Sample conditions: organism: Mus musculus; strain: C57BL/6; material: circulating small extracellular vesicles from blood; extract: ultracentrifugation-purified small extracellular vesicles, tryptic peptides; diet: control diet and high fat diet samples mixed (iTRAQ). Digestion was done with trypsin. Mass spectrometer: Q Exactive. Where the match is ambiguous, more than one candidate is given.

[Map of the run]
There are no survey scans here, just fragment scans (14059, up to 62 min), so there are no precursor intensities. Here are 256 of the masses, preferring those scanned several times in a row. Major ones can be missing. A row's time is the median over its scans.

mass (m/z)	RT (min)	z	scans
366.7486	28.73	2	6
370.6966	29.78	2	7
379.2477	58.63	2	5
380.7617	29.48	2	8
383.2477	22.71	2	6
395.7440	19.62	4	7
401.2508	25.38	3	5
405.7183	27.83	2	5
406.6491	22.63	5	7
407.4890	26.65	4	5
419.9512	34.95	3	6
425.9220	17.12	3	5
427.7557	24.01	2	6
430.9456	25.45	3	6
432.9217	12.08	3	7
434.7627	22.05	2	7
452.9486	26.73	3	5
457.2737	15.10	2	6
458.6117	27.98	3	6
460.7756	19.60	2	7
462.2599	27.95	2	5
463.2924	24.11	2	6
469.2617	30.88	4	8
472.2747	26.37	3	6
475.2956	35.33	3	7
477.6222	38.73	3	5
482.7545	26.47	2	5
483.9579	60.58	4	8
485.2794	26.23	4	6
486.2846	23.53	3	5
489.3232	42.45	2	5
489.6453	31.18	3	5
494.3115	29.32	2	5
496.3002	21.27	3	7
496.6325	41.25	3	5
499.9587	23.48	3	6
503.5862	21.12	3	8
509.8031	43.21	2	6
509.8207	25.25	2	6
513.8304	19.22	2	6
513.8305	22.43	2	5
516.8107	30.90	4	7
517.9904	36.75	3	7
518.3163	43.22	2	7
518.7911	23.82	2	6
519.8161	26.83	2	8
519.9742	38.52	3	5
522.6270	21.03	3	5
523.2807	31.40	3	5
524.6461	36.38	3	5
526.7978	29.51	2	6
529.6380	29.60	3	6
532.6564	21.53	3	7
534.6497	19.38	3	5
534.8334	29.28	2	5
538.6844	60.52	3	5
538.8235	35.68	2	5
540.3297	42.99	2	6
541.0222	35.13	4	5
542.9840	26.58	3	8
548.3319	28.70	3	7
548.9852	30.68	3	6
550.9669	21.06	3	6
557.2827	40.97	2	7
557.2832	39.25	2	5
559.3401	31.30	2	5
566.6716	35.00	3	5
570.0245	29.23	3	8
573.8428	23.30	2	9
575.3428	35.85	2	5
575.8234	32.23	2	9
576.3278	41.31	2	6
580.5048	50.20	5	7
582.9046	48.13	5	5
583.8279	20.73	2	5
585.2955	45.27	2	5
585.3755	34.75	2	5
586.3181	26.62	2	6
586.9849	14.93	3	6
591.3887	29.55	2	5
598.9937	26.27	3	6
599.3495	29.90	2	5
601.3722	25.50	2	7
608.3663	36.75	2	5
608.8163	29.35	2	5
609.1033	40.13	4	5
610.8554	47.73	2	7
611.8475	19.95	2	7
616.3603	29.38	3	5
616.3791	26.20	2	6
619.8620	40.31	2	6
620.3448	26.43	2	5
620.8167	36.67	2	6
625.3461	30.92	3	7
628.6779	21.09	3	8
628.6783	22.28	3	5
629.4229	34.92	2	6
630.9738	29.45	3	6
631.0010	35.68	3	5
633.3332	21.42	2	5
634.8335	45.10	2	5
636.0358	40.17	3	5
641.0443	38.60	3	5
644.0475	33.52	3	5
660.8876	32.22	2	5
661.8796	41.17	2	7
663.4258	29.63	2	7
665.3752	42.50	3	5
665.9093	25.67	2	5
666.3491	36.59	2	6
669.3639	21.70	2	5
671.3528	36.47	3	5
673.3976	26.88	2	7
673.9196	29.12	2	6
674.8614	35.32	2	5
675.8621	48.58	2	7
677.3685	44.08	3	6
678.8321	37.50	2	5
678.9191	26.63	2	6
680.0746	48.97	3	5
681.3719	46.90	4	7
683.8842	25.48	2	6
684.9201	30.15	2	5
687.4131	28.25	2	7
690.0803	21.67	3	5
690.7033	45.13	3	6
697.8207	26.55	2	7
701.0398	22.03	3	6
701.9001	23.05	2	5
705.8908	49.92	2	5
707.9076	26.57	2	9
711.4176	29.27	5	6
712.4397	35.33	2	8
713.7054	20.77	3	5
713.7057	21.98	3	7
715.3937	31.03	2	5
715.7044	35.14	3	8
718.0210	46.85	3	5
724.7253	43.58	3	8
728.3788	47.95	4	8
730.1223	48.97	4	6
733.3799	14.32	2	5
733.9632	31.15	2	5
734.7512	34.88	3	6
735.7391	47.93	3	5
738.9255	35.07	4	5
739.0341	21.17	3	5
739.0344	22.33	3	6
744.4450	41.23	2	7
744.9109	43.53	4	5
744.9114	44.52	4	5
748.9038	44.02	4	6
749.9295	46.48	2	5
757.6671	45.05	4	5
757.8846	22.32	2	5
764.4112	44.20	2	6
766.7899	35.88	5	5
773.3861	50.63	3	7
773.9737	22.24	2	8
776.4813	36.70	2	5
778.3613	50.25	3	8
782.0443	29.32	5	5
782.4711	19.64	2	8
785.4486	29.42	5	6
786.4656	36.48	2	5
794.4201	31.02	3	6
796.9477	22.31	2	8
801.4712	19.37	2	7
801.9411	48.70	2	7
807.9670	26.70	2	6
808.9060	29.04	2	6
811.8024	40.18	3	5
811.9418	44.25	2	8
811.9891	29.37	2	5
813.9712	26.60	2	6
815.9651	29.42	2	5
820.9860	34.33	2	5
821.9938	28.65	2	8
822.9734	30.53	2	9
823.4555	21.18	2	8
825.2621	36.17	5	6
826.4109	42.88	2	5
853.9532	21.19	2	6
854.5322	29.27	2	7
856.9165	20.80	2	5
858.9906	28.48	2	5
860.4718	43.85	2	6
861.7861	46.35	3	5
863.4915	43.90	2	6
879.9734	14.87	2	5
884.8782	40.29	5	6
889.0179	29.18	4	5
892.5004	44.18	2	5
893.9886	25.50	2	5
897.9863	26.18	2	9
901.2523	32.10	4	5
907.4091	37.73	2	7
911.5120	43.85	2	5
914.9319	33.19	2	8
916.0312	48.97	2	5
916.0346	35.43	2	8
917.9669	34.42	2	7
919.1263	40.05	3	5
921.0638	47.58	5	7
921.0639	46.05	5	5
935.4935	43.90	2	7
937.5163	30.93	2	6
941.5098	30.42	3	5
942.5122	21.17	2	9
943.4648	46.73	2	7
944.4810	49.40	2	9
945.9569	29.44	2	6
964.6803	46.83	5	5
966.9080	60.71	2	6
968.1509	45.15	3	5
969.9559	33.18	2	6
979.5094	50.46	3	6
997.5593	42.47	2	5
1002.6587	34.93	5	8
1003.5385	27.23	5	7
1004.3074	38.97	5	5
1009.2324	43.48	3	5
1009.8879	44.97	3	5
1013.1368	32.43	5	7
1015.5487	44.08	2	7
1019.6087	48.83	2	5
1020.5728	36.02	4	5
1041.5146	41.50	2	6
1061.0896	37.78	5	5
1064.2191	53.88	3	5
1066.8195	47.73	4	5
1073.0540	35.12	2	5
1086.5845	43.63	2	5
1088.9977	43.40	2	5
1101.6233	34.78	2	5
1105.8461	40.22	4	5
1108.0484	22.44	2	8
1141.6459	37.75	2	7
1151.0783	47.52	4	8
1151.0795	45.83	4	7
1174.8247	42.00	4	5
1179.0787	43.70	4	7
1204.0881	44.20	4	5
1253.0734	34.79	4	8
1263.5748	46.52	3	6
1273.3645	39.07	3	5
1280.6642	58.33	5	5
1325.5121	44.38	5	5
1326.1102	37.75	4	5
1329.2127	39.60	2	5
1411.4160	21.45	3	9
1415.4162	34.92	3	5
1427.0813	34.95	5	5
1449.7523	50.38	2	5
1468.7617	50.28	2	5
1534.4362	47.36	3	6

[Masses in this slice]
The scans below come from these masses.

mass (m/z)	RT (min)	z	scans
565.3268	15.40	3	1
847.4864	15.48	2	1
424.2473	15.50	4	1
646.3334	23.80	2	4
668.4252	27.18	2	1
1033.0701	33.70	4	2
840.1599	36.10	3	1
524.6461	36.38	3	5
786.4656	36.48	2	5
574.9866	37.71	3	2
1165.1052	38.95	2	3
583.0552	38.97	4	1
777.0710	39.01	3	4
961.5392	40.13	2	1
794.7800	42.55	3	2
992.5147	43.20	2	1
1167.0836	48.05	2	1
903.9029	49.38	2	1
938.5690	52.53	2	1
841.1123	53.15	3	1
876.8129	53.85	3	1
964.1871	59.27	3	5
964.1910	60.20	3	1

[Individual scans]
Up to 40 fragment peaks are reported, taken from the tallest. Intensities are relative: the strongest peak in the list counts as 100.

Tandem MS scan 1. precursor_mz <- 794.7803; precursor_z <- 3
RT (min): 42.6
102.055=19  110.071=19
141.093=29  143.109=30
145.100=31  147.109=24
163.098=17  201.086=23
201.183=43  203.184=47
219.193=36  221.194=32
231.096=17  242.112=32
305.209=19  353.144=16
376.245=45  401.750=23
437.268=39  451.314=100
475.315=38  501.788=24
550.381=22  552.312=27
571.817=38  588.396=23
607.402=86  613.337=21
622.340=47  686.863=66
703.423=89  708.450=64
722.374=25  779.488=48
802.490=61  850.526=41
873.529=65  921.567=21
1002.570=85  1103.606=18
Ranked matches:
1. [iTRAQ8plex]-AVLDVAETGTEAAAATGVK[iTRAQ8plex]	firm, 99%
Fragment matches: 102.055 -> immonium E, 201.086 -> int. AE, 231.096 -> int. ET, 305.209 -> whole tag, 376.245 -> b1, 451.314 -> y1, 475.315 -> b2, 550.381 -> y2, 552.312 -> y9-H2O^2+, 588.396 -> b3, 607.402 -> y3, 703.423 -> b4, 708.450 -> y4, 779.488 -> y5, 802.490 -> b5, 850.526 -> y6, 873.529 -> b6, 921.567 -> y7, 1002.570 -> b7, 1103.606 -> b8

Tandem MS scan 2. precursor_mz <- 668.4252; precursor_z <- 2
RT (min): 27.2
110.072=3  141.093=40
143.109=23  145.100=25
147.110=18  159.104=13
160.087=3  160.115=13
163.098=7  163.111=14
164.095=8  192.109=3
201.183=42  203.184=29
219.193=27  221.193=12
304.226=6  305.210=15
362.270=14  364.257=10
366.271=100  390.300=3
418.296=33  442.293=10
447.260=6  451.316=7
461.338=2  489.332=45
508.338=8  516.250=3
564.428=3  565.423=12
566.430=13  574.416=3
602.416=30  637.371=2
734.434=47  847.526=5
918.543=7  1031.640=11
Ranked matches:
1. [iTRAQ8plex]-LALPEGK[iTRAQ8plex]	firm, 98%
Fragment matches: 305.210 -> whole tag, 390.300 -> a1, 418.296 -> b1, 451.316 -> y1, 461.338 -> a2, 489.332 -> b2, 508.338 -> y2, 574.416 -> a3, 602.416 -> b3, 734.434 -> y4, 847.526 -> y5, 918.543 -> y6

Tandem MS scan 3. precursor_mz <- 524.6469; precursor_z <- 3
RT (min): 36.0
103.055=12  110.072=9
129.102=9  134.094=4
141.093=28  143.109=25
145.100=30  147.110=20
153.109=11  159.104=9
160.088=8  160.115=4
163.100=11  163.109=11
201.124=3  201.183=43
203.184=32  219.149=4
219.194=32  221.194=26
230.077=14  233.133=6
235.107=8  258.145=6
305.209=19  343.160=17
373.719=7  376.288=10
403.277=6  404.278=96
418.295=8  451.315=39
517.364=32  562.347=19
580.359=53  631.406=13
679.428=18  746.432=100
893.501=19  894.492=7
Ranked matches:
1. [iTRAQ8plex]-VINDFVEK[iTRAQ8plex]	firm, 99%
Fragment matches: 230.077 -> int. ND, 343.160 -> int. IND, 376.288 -> a1, 404.278 -> b1, 451.315 -> y1, 517.364 -> b2, 562.347 -> y2-H2O, 580.359 -> y2, 631.406 -> b3, 679.428 -> y3, 746.432 -> b4, 893.501 -> b5

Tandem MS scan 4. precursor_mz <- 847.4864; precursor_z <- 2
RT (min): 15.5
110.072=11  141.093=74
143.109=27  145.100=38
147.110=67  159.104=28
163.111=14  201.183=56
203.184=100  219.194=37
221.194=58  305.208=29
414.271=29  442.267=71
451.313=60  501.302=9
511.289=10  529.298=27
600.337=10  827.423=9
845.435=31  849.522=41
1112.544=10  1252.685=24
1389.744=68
Ranked matches:
1. [iTRAQ8plex]-HSASGTPTSIK[iTRAQ8plex]	firm, 99%
Fragment matches: 110.072 -> immonium H, 305.208 -> whole tag, 414.271 -> a1, 442.267 -> b1, 451.313 -> y1, 501.302 -> a2, 511.289 -> b2-H2O, 529.298 -> b2, 600.337 -> b3, 827.423 -> b6-H2O, 845.435 -> b6, 849.522 -> y5, 1112.544 -> b9-H2O, 1252.685 -> y10

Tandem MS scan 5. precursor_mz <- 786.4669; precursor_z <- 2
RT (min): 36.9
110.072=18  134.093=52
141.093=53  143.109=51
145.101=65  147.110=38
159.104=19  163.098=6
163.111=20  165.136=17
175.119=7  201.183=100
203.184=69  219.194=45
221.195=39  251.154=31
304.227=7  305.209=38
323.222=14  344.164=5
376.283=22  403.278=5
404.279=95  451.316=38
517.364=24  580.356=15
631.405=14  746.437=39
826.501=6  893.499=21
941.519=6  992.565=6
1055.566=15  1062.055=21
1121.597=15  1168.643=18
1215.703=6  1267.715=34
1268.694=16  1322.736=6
The same neutral mass as scan 3, in a different charge state. Shared peaks include that scan's b1, b2, b3, b4, b5, y1 and y2.
Ranked matches:
1. [iTRAQ8plex]-VINDFVEK[iTRAQ8plex]	firm, 99%
Fragment matches: 305.209 -> whole tag, 376.283 -> a1, 404.279 -> b1, 451.316 -> y1, 517.364 -> b2, 580.356 -> y2, 631.405 -> b3, 746.437 -> b4, 826.501 -> y4, 893.499 -> b5, 941.519 -> y5, 992.565 -> b6, 1055.566 -> y6, 1121.597 -> b7, 1168.643 -> y7

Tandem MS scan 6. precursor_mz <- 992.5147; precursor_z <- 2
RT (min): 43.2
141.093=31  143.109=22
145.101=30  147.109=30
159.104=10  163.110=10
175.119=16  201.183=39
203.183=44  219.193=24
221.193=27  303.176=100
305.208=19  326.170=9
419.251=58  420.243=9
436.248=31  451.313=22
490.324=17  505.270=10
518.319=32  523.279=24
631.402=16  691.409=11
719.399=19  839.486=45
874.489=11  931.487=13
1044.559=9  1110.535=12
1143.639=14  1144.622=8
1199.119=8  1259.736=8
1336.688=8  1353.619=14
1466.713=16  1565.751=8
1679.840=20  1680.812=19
Ranked matches:
1. [iTRAQ8plex]-NVINEYSSILEDQR	good, 85%
Fragment matches: 175.119 -> y1, 303.176 -> y2, 305.208 -> whole tag, 419.251 -> b1, 490.324 -> a2, 518.319 -> b2, 631.402 -> b3, 874.489 -> b5, 1110.535 -> y9, 1353.619 -> y11, 1466.713 -> y12, 1565.751 -> y13

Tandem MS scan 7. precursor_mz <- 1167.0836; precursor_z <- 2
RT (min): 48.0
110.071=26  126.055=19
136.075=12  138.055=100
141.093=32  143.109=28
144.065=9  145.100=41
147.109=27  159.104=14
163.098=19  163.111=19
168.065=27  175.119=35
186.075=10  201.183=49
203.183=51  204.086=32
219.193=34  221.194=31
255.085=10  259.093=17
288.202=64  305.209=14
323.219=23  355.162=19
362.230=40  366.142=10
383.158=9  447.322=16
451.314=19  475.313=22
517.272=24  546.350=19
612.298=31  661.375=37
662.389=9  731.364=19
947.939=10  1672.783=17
Ranked matches:
1. [iTRAQ8plex]-GIADFLSSYQTDVDNDLR	good, 90%
Fragment matches: 136.075 -> immonium Y, 175.119 -> y1, 288.202 -> y2, 305.209 -> whole tag, 362.230 -> b1, 447.322 -> a2, 475.313 -> b2, 517.272 -> y4, 546.350 -> b3, 661.375 -> b4, 731.364 -> y6, 1672.783 -> y14

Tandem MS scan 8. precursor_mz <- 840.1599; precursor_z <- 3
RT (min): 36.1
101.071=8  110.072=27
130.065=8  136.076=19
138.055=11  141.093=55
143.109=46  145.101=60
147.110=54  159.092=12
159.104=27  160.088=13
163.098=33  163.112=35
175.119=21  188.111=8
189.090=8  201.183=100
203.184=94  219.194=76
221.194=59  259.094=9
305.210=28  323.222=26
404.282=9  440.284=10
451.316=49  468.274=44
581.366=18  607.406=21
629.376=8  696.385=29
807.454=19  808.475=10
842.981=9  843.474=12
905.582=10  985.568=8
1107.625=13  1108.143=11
Ranked matches:
1. [iTRAQ8plex]-YIN[Deamidated]K[iTRAQ8plex]EIQN[Deamidated]AVQGVK[iTRAQ8plex]	good, 85%
2. [iTRAQ8plex]-YIN[Deamidated]K[iTRAQ8plex]EIQ[Deamidated]NAVQGVK[iTRAQ8plex]	speculative, 10%
Too few site-determining ions to place the modification firmly.
Fragment matches (best match): 101.071 -> immonium Q, 136.076 -> immonium Y, 440.284 -> a1, 451.316 -> y1, 468.274 -> b1, 581.366 -> b2, 607.406 -> y3, 629.376 -> b5^2+, 696.385 -> b3, 807.454 -> b8^2+, 842.981 -> b9^2+, 905.582 -> y6

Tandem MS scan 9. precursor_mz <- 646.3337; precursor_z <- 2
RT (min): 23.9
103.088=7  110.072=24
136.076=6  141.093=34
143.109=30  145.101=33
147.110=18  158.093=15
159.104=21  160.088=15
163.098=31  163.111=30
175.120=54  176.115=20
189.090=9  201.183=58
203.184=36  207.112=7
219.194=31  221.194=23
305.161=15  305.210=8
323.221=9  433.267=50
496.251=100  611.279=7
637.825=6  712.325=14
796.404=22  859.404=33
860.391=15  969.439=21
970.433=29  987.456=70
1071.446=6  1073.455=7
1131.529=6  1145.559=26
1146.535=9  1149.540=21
Ranked matches:
1. [iTRAQ8plex]-QFTDSSFR	firm, 99%
Fragment matches: 158.093 -> y1-NH3, 175.120 -> y1, 305.161 -> y2-NH3, 305.210 -> whole tag, 433.267 -> b1, 496.251 -> y4, 611.279 -> y5, 637.825 -> p-NH3^2+, 712.325 -> y6, 796.404 -> b4, 859.404 -> y7

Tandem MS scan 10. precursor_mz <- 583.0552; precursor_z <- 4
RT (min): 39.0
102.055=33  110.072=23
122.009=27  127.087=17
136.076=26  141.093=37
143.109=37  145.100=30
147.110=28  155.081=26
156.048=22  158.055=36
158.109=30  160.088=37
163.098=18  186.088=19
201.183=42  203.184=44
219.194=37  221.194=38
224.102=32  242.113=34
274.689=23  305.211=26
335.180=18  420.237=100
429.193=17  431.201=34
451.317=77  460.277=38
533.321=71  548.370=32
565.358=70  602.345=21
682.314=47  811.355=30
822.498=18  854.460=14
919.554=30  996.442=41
Ranked matches:
1. [+304.2054]-DIC[+45.9877]EGQVN[+0.9840]SLPGSINK[+304.2054]	fair, 65%
2. [+304.2054]-DIC[+45.9877]EGQVNSLPGSINK[+304.2054] as its M+1 isotope	speculative, 20%
Deamidation and a 13C precursor both add about 1 Da.
Fragment matches (best match): 102.055 -> immonium E, 224.102 -> int. PGS-H2O, 242.113 -> int. PGS, 305.211 -> whole tag, 420.237 -> b1, 451.317 -> y1, 460.277 -> y6^2+, 533.321 -> b2, 565.358 -> y2, 682.314 -> b3, 811.355 -> b4, 822.498 -> y5, 919.554 -> y6, 996.442 -> b6

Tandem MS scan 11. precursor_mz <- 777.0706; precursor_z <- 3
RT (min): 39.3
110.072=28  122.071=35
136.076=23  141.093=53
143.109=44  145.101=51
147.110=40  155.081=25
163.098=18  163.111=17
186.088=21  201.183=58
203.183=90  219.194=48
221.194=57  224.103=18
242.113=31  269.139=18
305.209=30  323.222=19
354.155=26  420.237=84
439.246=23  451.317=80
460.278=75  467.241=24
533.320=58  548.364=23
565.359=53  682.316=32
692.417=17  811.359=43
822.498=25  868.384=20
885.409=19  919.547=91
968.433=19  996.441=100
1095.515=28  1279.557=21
Ranked matches:
1. [+304.2054]-DIC[+45.9877]EGQVN[+0.9840]SLPGSINK[+304.2054]	fair, 80%
2. [+304.2054]-DIC[+45.9877]EGQVNSLPGSINK[+304.2054] as its M+1 isotope	speculative, 10%
Deamidation and a 13C precursor both add about 1 Da.
Fragment matches (best match): 155.081 -> int. PG, 186.088 -> int. GQ, 224.103 -> int. PGS-H2O, 242.113 -> int. PGS, 305.209 -> whole tag, 420.237 -> b1, 451.317 -> y1, 460.278 -> y6^2+, 533.320 -> b2, 565.359 -> y2, 682.316 -> b3, 811.359 -> b4, 822.498 -> y5, 868.384 -> b5, 919.547 -> y6, 996.441 -> b6, 1095.515 -> b7, 1279.557 -> b9-H2O

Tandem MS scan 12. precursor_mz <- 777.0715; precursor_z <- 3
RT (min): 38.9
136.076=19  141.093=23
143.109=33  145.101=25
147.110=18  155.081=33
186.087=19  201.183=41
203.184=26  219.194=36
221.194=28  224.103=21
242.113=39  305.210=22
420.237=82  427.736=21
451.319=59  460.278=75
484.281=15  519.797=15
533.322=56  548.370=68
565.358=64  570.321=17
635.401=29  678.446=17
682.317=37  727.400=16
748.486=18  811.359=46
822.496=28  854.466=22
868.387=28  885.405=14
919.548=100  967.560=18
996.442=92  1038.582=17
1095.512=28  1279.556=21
Ranked matches:
1. [+304.2054]-DIC[+45.9877]EGQVN[+0.9840]SLPGSINK[+304.2054]	fair, 70%
2. [+304.2054]-DIC[+45.9877]EGQVNSLPGSINK[+304.2054] as its M+1 isotope	speculative, 15%
Deamidation and a 13C precursor both add about 1 Da.
Fragment matches (best match): 155.081 -> int. PG, 186.087 -> int. GQ, 224.103 -> int. PGS-H2O, 242.113 -> int. PGS, 305.210 -> whole tag, 420.237 -> b1, 451.319 -> y1, 460.278 -> y6^2+, 533.322 -> b2, 565.358 -> y2, 678.446 -> y3, 682.317 -> b3, 811.359 -> b4, 822.496 -> y5, 868.387 -> b5, 919.548 -> y6, 996.442 -> b6, 1095.512 -> b7, 1279.556 -> b9-H2O

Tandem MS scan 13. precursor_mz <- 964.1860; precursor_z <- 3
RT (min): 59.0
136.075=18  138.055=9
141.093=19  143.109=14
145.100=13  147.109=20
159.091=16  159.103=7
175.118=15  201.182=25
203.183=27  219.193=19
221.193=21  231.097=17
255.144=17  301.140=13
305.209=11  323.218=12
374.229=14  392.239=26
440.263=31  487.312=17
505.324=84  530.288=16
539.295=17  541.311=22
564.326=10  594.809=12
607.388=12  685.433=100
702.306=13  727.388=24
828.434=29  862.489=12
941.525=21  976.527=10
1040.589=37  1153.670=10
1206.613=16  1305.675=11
Ranked matches:
1. [iTRAQ8plex]-SIPPYNTEVTETTIVITWTPAPR	firm, 99%
Fragment matches: 136.075 -> immonium Y, 159.091 -> immonium W, 175.118 -> y1, 231.097 -> int. TE, 255.144 -> y2-NH3, 392.239 -> b1, 440.263 -> y4, 487.312 -> b2-H2O, 505.324 -> b2, 541.311 -> y5, 702.306 -> int. PPYNTE, 727.388 -> y6, 828.434 -> y7, 862.489 -> b5, 941.525 -> y8, 976.527 -> b6, 1040.589 -> y9, 1153.670 -> y10, 1206.613 -> b8, 1305.675 -> b9

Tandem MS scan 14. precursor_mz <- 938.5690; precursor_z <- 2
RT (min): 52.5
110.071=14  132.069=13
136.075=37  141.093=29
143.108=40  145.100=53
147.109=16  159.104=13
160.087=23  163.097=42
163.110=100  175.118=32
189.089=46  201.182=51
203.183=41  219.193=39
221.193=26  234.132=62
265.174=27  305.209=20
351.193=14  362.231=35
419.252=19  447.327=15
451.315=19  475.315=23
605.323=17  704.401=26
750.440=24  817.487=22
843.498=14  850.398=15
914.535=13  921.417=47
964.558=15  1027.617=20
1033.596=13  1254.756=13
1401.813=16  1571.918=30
Ranked matches:
1. [iTRAQ8plex]-GLFQVLAGGTVLQLR	firm, 99%
Fragment matches: 175.118 -> y1, 305.209 -> whole tag, 362.231 -> b1, 475.315 -> b2, 750.440 -> b4, 843.498 -> y8, 914.535 -> y9, 1027.617 -> y10, 1254.756 -> y12, 1401.813 -> y13

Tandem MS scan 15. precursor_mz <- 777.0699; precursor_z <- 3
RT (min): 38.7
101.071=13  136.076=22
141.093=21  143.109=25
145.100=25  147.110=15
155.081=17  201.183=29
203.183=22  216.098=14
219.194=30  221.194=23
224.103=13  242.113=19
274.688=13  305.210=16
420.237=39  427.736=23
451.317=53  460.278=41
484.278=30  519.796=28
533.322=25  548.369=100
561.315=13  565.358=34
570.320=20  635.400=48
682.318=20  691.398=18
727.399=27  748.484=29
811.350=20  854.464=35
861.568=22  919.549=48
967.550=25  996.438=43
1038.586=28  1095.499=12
Ranked matches:
1. [+304.2054]-DIC[+45.9877]EGQVN[+0.9840]SLPGSINK[+304.2054]	fair, 80%
2. [+304.2054]-DIC[+45.9877]EGQVNSLPGSINK[+304.2054] as its M+1 isotope	speculative, 10%
Deamidation and a 13C precursor both add about 1 Da.
Fragment matches (best match): 101.071 -> immonium Q, 224.103 -> int. PGS-H2O, 242.113 -> int. PGS, 305.210 -> whole tag, 420.237 -> b1, 451.317 -> y1, 460.278 -> y6^2+, 533.322 -> b2, 565.358 -> y2, 682.318 -> b3, 919.549 -> y6, 996.438 -> b6, 1095.499 -> b7

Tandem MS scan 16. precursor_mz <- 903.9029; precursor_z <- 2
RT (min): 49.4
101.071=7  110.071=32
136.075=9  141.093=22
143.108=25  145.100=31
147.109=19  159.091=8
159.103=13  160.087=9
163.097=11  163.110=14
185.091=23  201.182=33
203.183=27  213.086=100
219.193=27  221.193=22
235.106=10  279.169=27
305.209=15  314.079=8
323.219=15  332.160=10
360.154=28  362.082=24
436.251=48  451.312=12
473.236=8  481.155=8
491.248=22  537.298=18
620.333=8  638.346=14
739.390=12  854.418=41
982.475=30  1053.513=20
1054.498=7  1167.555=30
Ranked matches:
1. [+304.2054]-MTTTDQANC[+45.9877]PDFL	good, 90%
Fragment matches: 101.071 -> immonium Q, 279.169 -> y2, 305.209 -> whole tag, 360.154 -> int. PDF, 362.082 -> int. C[+45.9877]PD, 436.251 -> b1, 473.236 -> y4-H2O, 491.248 -> y4, 537.298 -> b2, 620.333 -> b3-H2O, 638.346 -> b3, 739.390 -> b4, 854.418 -> b5, 982.475 -> b6, 1053.513 -> b7, 1167.555 -> b8

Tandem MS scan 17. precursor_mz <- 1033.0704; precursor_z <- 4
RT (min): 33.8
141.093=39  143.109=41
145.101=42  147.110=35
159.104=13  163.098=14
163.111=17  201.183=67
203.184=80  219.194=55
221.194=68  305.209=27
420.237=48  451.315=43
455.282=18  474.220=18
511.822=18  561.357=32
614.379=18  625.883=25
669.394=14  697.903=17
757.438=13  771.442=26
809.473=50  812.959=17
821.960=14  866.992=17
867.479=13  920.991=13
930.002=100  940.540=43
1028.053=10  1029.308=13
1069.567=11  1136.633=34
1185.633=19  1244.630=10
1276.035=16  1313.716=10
Ranked matches:
1. [iTRAQ8plex]-DGK[iTRAQ8plex]LVESGFTTDPVTIENK[iTRAQ8plex]GSTPQTYK[iTRAQ8plex]	firm, 99%
Fragment matches: 305.209 -> whole tag, 420.237 -> b1, 451.315 -> y1, 455.282 -> b3^2+, 511.822 -> b4^2+, 561.357 -> b5^2+, 614.379 -> y2, 625.883 -> b6^2+, 669.394 -> b7^2+, 697.903 -> b8^2+, 771.442 -> b9^2+, 809.473 -> y9^2+, 812.959 -> b10-H2O^2+, 821.960 -> b10^2+, 920.991 -> b12-H2O^2+, 930.002 -> b12^2+, 940.540 -> y5, 1028.053 -> b14^2+, 1069.567 -> b15-H2O^2+, 1185.633 -> y8

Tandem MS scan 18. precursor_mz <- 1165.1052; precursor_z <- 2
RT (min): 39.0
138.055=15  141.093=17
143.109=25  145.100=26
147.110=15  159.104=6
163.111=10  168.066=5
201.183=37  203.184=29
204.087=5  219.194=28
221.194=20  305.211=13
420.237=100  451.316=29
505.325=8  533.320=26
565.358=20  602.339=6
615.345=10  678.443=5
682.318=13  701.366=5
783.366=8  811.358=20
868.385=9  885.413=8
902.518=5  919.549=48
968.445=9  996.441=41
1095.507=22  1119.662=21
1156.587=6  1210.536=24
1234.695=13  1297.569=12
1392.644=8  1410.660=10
Ranked matches:
1. [+304.2054]-DIC[+45.9877]EGQVN[+0.9840]SLPGSINK[+304.2054]	good, 90%
Fragment matches: 305.211 -> whole tag, 420.237 -> b1, 451.316 -> y1, 505.325 -> a2, 533.320 -> b2, 565.358 -> y2, 678.443 -> y3, 682.318 -> b3, 783.366 -> a4, 811.358 -> b4, 868.385 -> b5, 902.518 -> y6-NH3, 919.549 -> y6, 968.445 -> a6, 996.441 -> b6, 1095.507 -> b7, 1119.662 -> y8, 1156.587 -> p-NH3^2+, 1210.536 -> b8, 1234.695 -> y9, 1297.569 -> b9, 1392.644 -> b10-H2O, 1410.660 -> b10

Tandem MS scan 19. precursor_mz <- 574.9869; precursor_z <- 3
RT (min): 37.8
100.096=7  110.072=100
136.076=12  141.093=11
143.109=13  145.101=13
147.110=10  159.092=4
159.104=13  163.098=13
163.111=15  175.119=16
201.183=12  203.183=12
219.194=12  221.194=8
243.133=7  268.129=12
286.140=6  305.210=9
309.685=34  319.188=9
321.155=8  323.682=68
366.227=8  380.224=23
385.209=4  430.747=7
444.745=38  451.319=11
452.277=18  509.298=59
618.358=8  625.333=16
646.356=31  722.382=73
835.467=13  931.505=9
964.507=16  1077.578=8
Ranked matches:
1. [iTRAQ8plex]-FGHLEIPSTVYR	firm, 99%
Fragment matches: 110.072 -> immonium H, 136.076 -> immonium Y, 175.119 -> y1, 243.133 -> int. LE, 268.129 -> int. PST-H2O, 286.140 -> int. PST, 305.210 -> whole tag, 321.155 -> y2-NH3, 323.682 -> b3^2+, 380.224 -> b4^2+, 444.745 -> b5^2+, 452.277 -> b1, 509.298 -> b2, 618.358 -> a3, 625.333 -> y5, 646.356 -> b3, 722.382 -> y6, 835.467 -> y7, 964.507 -> y8, 1077.578 -> y9

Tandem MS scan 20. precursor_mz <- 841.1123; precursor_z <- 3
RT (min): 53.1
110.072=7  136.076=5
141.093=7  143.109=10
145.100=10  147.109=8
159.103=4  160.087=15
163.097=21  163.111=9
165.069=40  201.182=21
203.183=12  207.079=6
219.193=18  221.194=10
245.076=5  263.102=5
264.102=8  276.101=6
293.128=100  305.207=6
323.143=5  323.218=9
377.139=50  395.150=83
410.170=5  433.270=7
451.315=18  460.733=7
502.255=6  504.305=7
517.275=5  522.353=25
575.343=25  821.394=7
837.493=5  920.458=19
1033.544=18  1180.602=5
Ranked matches:
1. [+304.2054]-QAAPC[+45.9877]VLFFDELDSIAK[+304.2054]	good, 90%
Fragment matches: 410.170 -> int. FFD, 433.270 -> b1, 451.315 -> y1, 504.305 -> b2, 522.353 -> y2, 575.343 -> b3, 821.394 -> b5, 837.493 -> y5, 920.458 -> b6, 1033.544 -> b7, 1180.602 -> b8

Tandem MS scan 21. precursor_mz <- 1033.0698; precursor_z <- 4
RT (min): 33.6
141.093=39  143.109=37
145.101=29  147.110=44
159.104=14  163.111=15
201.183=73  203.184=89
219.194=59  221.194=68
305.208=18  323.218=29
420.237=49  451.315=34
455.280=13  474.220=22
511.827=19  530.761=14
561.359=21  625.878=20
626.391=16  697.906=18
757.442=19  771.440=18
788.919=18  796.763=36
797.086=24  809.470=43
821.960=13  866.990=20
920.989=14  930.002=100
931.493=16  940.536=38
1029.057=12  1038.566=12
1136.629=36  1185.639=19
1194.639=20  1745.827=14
The same precursor as scan 17 and at about the same time. The peaks in common include scan 17's b8^2+, b9^2+, b10^2+, b12^2+, y1, y5, y8 and y9^2+.
Ranked matches:
1. [iTRAQ8plex]-DGK[iTRAQ8plex]LVESGFTTDPVTIENK[iTRAQ8plex]GSTPQTYK[iTRAQ8plex]	firm, 99%
Fragment matches: 420.237 -> b1, 451.315 -> y1, 455.280 -> b3^2+, 511.827 -> b4^2+, 561.359 -> b5^2+, 625.878 -> b6^2+, 697.906 -> b8^2+, 771.440 -> b9^2+, 809.470 -> y9^2+, 821.960 -> b10^2+, 920.989 -> b12-H2O^2+, 930.002 -> b12^2+, 931.493 -> y20^3+, 940.536 -> y5, 1185.639 -> y8

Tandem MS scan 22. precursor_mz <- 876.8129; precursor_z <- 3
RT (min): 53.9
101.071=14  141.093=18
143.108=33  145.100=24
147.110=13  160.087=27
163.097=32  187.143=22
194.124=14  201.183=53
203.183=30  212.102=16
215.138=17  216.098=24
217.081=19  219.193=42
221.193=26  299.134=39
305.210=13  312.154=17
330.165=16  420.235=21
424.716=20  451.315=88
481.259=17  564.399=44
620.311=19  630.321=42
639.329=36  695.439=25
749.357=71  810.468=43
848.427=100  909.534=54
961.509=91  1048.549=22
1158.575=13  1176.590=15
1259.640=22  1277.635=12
Ranked matches:
1. [iTRAQ8plex]-DAEEVISQTIDTIVDMIK[iTRAQ8plex]	firm, 99%
Fragment matches: 101.071 -> immonium Q, 187.143 -> int. TI-CO, 215.138 -> int. TI, 216.098 -> int. SQ, 217.081 -> int. DT, 305.210 -> whole tag, 312.154 -> int. TID-H2O, 330.165 -> int. TID, 420.235 -> b1, 451.315 -> y1, 564.399 -> y2, 620.311 -> b3, 695.439 -> y3, 749.357 -> b4, 810.468 -> y4, 848.427 -> b5, 909.534 -> y5, 961.509 -> b6, 1048.549 -> b7, 1176.590 -> b8, 1259.640 -> b9-H2O, 1277.635 -> b9

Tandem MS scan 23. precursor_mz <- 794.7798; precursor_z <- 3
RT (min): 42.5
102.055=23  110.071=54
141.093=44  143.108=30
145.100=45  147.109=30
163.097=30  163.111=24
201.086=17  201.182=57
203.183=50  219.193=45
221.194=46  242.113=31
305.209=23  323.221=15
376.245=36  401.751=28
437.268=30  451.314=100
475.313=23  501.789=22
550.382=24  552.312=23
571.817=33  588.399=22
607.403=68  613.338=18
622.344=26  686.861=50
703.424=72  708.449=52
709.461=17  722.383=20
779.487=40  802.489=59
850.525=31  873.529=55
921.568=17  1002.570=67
The same precursor as scan 1 and at about the same time. The peaks in common include scan 1's b7, y1, y2, y3, y4, y5, y6 and y7.
Ranked matches:
1. [iTRAQ8plex]-AVLDVAETGTEAAAATGVK[iTRAQ8plex]	firm, 99%
Fragment matches: 102.055 -> immonium E, 201.086 -> int. AE, 305.209 -> whole tag, 376.245 -> b1, 451.314 -> y1, 475.313 -> b2, 550.382 -> y2, 552.312 -> y9-H2O^2+, 588.399 -> b3, 607.403 -> y3, 703.424 -> b4, 708.449 -> y4, 779.487 -> y5, 802.489 -> b5, 850.525 -> y6, 873.529 -> b6, 921.568 -> y7, 1002.570 -> b7

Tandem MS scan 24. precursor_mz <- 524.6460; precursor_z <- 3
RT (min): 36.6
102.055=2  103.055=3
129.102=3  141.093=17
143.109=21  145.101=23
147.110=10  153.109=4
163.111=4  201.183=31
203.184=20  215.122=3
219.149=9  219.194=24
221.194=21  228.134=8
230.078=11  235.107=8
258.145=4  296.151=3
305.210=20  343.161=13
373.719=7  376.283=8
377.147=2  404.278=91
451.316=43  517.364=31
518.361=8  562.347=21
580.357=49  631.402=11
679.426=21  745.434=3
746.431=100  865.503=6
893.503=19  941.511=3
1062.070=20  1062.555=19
The same precursor as scan 3. The peaks in common include that scan's b1, b2, b3, b4, b5, y1, y2 and y3.
Ranked matches:
1. [iTRAQ8plex]-VINDFVEK[iTRAQ8plex]	firm, 99%
Fragment matches: 102.055 -> immonium E, 228.134 -> int. IN, 230.078 -> int. ND, 305.210 -> whole tag, 343.161 -> int. IND, 376.283 -> a1, 404.278 -> b1, 451.316 -> y1, 517.364 -> b2, 562.347 -> y2-H2O, 580.357 -> y2, 631.402 -> b3, 679.426 -> y3, 746.431 -> b4, 865.503 -> a5, 893.503 -> b5, 941.511 -> y5

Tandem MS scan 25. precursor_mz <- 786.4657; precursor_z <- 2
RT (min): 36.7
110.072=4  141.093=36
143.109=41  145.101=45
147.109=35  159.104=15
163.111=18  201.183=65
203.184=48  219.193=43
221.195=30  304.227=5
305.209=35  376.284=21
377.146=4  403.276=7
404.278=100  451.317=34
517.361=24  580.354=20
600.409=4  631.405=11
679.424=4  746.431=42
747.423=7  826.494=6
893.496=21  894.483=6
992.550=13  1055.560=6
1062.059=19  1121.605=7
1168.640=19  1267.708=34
Same neutral mass as scan 24, in a different charge state and at about the same time. Shared peaks include that scan's b1, b2, b3, b4, b5, y1, y2 and y3.
Ranked matches:
1. [iTRAQ8plex]-VINDFVEK[iTRAQ8plex]	firm, 99%
Fragment matches: 305.209 -> whole tag, 376.284 -> a1, 404.278 -> b1, 451.317 -> y1, 517.361 -> b2, 580.354 -> y2, 631.405 -> b3, 679.424 -> y3, 746.431 -> b4, 826.494 -> y4, 893.496 -> b5, 1055.560 -> y6, 1121.605 -> b7, 1168.640 -> y7

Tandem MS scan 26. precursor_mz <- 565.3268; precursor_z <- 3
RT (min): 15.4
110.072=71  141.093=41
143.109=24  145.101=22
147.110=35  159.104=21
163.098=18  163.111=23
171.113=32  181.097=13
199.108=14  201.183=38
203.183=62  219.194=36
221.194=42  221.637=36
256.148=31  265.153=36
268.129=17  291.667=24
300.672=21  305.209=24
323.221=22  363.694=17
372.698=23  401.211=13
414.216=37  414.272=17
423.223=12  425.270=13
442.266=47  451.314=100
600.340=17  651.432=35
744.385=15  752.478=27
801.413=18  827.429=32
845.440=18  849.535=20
The same neutral mass as scan 4, at another charge and at about the same time. Shared peaks include scan 4's b1, b3, b6, y1 and y5.
Ranked matches:
1. [iTRAQ8plex]-HSASGTPTSIK[iTRAQ8plex]	firm, 99%
Fragment matches: 110.072 -> immonium H, 171.113 -> int. TP-CO, 181.097 -> int. TP-H2O, 199.108 -> int. TP, 221.637 -> b1^2+, 256.148 -> b2-H2O^2+, 265.153 -> b2^2+, 291.667 -> b3-H2O^2+, 300.672 -> b3^2+, 305.209 -> whole tag, 363.694 -> b5-H2O^2+, 372.698 -> b5^2+, 414.216 -> b6-H2O^2+, 414.272 -> a1, 423.223 -> b6^2+, 425.270 -> y5^2+, 442.266 -> b1, 451.314 -> y1, 600.340 -> b3, 651.432 -> y3, 744.385 -> b5, 752.478 -> y4, 827.429 -> b6-H2O, 845.440 -> b6, 849.535 -> y5

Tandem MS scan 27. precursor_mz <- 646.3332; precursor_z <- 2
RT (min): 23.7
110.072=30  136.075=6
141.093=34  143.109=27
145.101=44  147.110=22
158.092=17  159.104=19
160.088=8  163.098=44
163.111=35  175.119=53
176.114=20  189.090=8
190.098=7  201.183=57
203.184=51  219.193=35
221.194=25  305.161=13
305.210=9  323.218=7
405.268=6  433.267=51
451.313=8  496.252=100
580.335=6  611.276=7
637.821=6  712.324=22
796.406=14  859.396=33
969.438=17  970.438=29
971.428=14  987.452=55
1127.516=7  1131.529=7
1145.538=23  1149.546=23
Same precursor as scan 9 and at about the same time. Recurring here: scan 9's b1, b4, y1, y4, y5, y6 and y7.
Ranked matches:
1. [iTRAQ8plex]-QFTDSSFR	firm, 99%
Fragment matches: 158.092 -> y1-NH3, 175.119 -> y1, 305.161 -> y2-NH3, 305.210 -> whole tag, 405.268 -> a1, 433.267 -> b1, 496.252 -> y4, 580.335 -> b2, 611.276 -> y5, 637.821 -> p-NH3^2+, 712.324 -> y6, 796.406 -> b4, 859.396 -> y7

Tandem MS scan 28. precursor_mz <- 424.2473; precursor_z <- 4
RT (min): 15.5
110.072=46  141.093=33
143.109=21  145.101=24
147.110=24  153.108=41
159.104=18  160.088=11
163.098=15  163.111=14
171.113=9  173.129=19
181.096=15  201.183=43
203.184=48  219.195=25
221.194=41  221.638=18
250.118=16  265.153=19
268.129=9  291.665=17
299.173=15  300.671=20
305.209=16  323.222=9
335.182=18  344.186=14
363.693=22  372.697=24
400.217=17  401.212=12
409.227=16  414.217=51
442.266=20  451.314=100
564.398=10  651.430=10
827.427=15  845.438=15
Same neutral mass as scan 26, at another charge and at about the same time. Shared peaks include scan 26's b1, b1^2+, b2^2+, b3^2+, b5^2+, b6, y1 and y3.
Ranked matches:
1. [iTRAQ8plex]-HSASGTPTSIK[iTRAQ8plex]	firm, 99%
Fragment matches: 110.072 -> immonium H, 221.638 -> b1^2+, 265.153 -> b2^2+, 291.665 -> b3-H2O^2+, 300.671 -> b3^2+, 305.209 -> whole tag, 335.182 -> b4-H2O^2+, 344.186 -> b4^2+, 363.693 -> b5-H2O^2+, 372.697 -> b5^2+, 414.217 -> b6-H2O^2+, 442.266 -> b1, 451.314 -> y1, 564.398 -> y2, 651.430 -> y3, 827.427 -> b6-H2O, 845.438 -> b6

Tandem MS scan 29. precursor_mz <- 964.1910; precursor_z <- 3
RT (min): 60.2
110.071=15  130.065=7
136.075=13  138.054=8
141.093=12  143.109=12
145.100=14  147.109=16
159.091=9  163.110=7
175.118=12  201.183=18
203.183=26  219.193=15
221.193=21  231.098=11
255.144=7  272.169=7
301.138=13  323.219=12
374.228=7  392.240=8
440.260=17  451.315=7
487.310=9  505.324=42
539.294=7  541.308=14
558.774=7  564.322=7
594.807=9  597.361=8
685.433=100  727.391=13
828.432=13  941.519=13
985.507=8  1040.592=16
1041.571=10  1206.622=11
Same precursor as scan 13. Shared peaks include scan 13's b8, y1, y4, y5, y6, y7, y8 and y9.
Ranked matches:
1. [iTRAQ8plex]-SIPPYNTEVTETTIVITWTPAPR	firm, 99%
Fragment matches: 136.075 -> immonium Y, 159.091 -> immonium W, 175.118 -> y1, 255.144 -> y2-NH3, 272.169 -> y2, 392.240 -> b1, 440.260 -> y4, 487.310 -> b2-H2O, 505.324 -> b2, 541.308 -> y5, 727.391 -> y6, 828.432 -> y7, 941.519 -> y8, 1040.592 -> y9, 1206.622 -> b8

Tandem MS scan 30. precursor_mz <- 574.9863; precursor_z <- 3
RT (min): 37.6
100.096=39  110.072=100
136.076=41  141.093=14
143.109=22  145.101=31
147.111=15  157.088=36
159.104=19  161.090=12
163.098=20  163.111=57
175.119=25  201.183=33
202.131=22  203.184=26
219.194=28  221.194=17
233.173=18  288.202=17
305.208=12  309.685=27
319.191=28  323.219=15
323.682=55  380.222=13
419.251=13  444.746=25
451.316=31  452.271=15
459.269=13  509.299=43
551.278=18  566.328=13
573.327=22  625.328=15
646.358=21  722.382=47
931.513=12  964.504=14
The same precursor as scan 19 and at about the same time. Recurring here: that scan's b3, b3^2+, b4^2+, b5^2+, y1, y5, y6 and y8.
Ranked matches:
1. [iTRAQ8plex]-FGHLEIPSTVYR	firm, 99%
Fragment matches: 110.072 -> immonium H, 136.076 -> immonium Y, 175.119 -> y1, 305.208 -> whole tag, 323.682 -> b3^2+, 380.222 -> b4^2+, 444.746 -> b5^2+, 452.271 -> b1, 509.299 -> b2, 625.328 -> y5, 646.358 -> b3, 722.382 -> y6, 964.504 -> y8

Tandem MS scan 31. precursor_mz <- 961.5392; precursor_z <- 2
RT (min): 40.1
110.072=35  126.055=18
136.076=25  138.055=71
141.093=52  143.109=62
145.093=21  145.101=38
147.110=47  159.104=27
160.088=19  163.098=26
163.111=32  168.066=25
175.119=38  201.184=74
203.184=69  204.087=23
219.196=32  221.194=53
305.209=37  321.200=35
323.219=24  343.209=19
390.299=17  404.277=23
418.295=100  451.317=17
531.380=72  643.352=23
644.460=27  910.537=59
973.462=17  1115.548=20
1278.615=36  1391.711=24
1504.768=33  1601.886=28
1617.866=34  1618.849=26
Ranked matches:
1. [iTRAQ8plex]-LLIYAASNQ[Deamidated]GSGVPAR	tentative, 55%
2. [iTRAQ8plex]-LLIYAASN[Deamidated]QGSGVPAR	speculative, 35%
Too few site-determining ions to place the modification firmly.
Fragment matches (best match): 136.076 -> immonium Y, 175.119 -> y1, 343.209 -> y3, 390.299 -> a1, 418.295 -> b1, 531.380 -> b2, 643.352 -> y7, 644.460 -> b3, 973.462 -> y10, 1115.548 -> y12, 1278.615 -> y13, 1391.711 -> y14, 1504.768 -> y15

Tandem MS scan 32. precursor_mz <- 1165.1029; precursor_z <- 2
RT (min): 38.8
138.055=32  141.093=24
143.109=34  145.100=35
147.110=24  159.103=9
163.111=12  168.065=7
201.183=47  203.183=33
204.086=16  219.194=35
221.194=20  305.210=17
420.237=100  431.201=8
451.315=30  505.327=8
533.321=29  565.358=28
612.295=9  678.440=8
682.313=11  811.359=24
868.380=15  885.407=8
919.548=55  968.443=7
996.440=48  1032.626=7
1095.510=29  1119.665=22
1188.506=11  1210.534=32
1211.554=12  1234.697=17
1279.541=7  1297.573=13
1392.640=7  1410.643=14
Same precursor as scan 18 and at about the same time. Shared peaks include scan 18's b9, b10, y1, y2, y3, y6, y8 and y9.
Ranked matches:
1. [+304.2054]-DIC[+45.9877]EGQVN[+0.9840]SLPGSINK[+304.2054]	good, 90%
Fragment matches: 305.210 -> whole tag, 420.237 -> b1, 451.315 -> y1, 505.327 -> a2, 533.321 -> b2, 565.358 -> y2, 678.440 -> y3, 682.313 -> b3, 811.359 -> b4, 868.380 -> b5, 919.548 -> y6, 968.443 -> a6, 996.440 -> b6, 1032.626 -> y7, 1095.510 -> b7, 1119.665 -> y8, 1210.534 -> b8, 1234.697 -> y9, 1279.541 -> b9-H2O, 1297.573 -> b9, 1392.640 -> b10-H2O, 1410.643 -> b10

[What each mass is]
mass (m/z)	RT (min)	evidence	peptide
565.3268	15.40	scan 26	[iTRAQ8plex]-HSASGTPTSIK[iTRAQ8plex]
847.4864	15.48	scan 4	[iTRAQ8plex]-HSASGTPTSIK[iTRAQ8plex]
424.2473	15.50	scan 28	[iTRAQ8plex]-HSASGTPTSIK[iTRAQ8plex]
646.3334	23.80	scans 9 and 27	[iTRAQ8plex]-QFTDSSFR
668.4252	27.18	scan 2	[iTRAQ8plex]-LALPEGK[iTRAQ8plex]
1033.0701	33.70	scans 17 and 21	[iTRAQ8plex]-DGK[iTRAQ8plex]LVESGFTTDPVTIENK[iTRAQ8plex]GSTPQTYK[iTRAQ8plex]
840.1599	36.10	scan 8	[iTRAQ8plex]-YIN[Deamidated]K[iTRAQ8plex]EIQN[Deamidated]AVQGVK[iTRAQ8plex] (site uncertain)
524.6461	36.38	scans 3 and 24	[iTRAQ8plex]-VINDFVEK[iTRAQ8plex]
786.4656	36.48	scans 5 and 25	[iTRAQ8plex]-VINDFVEK[iTRAQ8plex]
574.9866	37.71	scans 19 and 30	[iTRAQ8plex]-FGHLEIPSTVYR
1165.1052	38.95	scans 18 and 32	[+304.2054]-DIC[+45.9877]EGQVN[+0.9840]SLPGSINK[+304.2054]
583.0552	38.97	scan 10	[+304.2054]-DIC[+45.9877]EGQVN[+0.9840]SLPGSINK[+304.2054] (uncertain)
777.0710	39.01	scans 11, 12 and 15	[+304.2054]-DIC[+45.9877]EGQVN[+0.9840]SLPGSINK[+304.2054] (uncertain)
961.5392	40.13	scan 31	[iTRAQ8plex]-LLIYAASNQ[Deamidated]GSGVPAR (site uncertain)
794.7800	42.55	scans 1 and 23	[iTRAQ8plex]-AVLDVAETGTEAAAATGVK[iTRAQ8plex]
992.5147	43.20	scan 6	[iTRAQ8plex]-NVINEYSSILEDQR
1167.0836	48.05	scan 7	[iTRAQ8plex]-GIADFLSSYQTDVDNDLR
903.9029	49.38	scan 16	[+304.2054]-MTTTDQANC[+45.9877]PDFL
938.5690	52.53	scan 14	[iTRAQ8plex]-GLFQVLAGGTVLQLR
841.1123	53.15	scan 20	[+304.2054]-QAAPC[+45.9877]VLFFDELDSIAK[+304.2054]
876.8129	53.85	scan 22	[iTRAQ8plex]-DAEEVISQTIDTIVDMIK[iTRAQ8plex]
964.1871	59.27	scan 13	[iTRAQ8plex]-SIPPYNTEVTETTIVITWTPAPR
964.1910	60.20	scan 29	[iTRAQ8plex]-SIPPYNTEVTETTIVITWTPAPR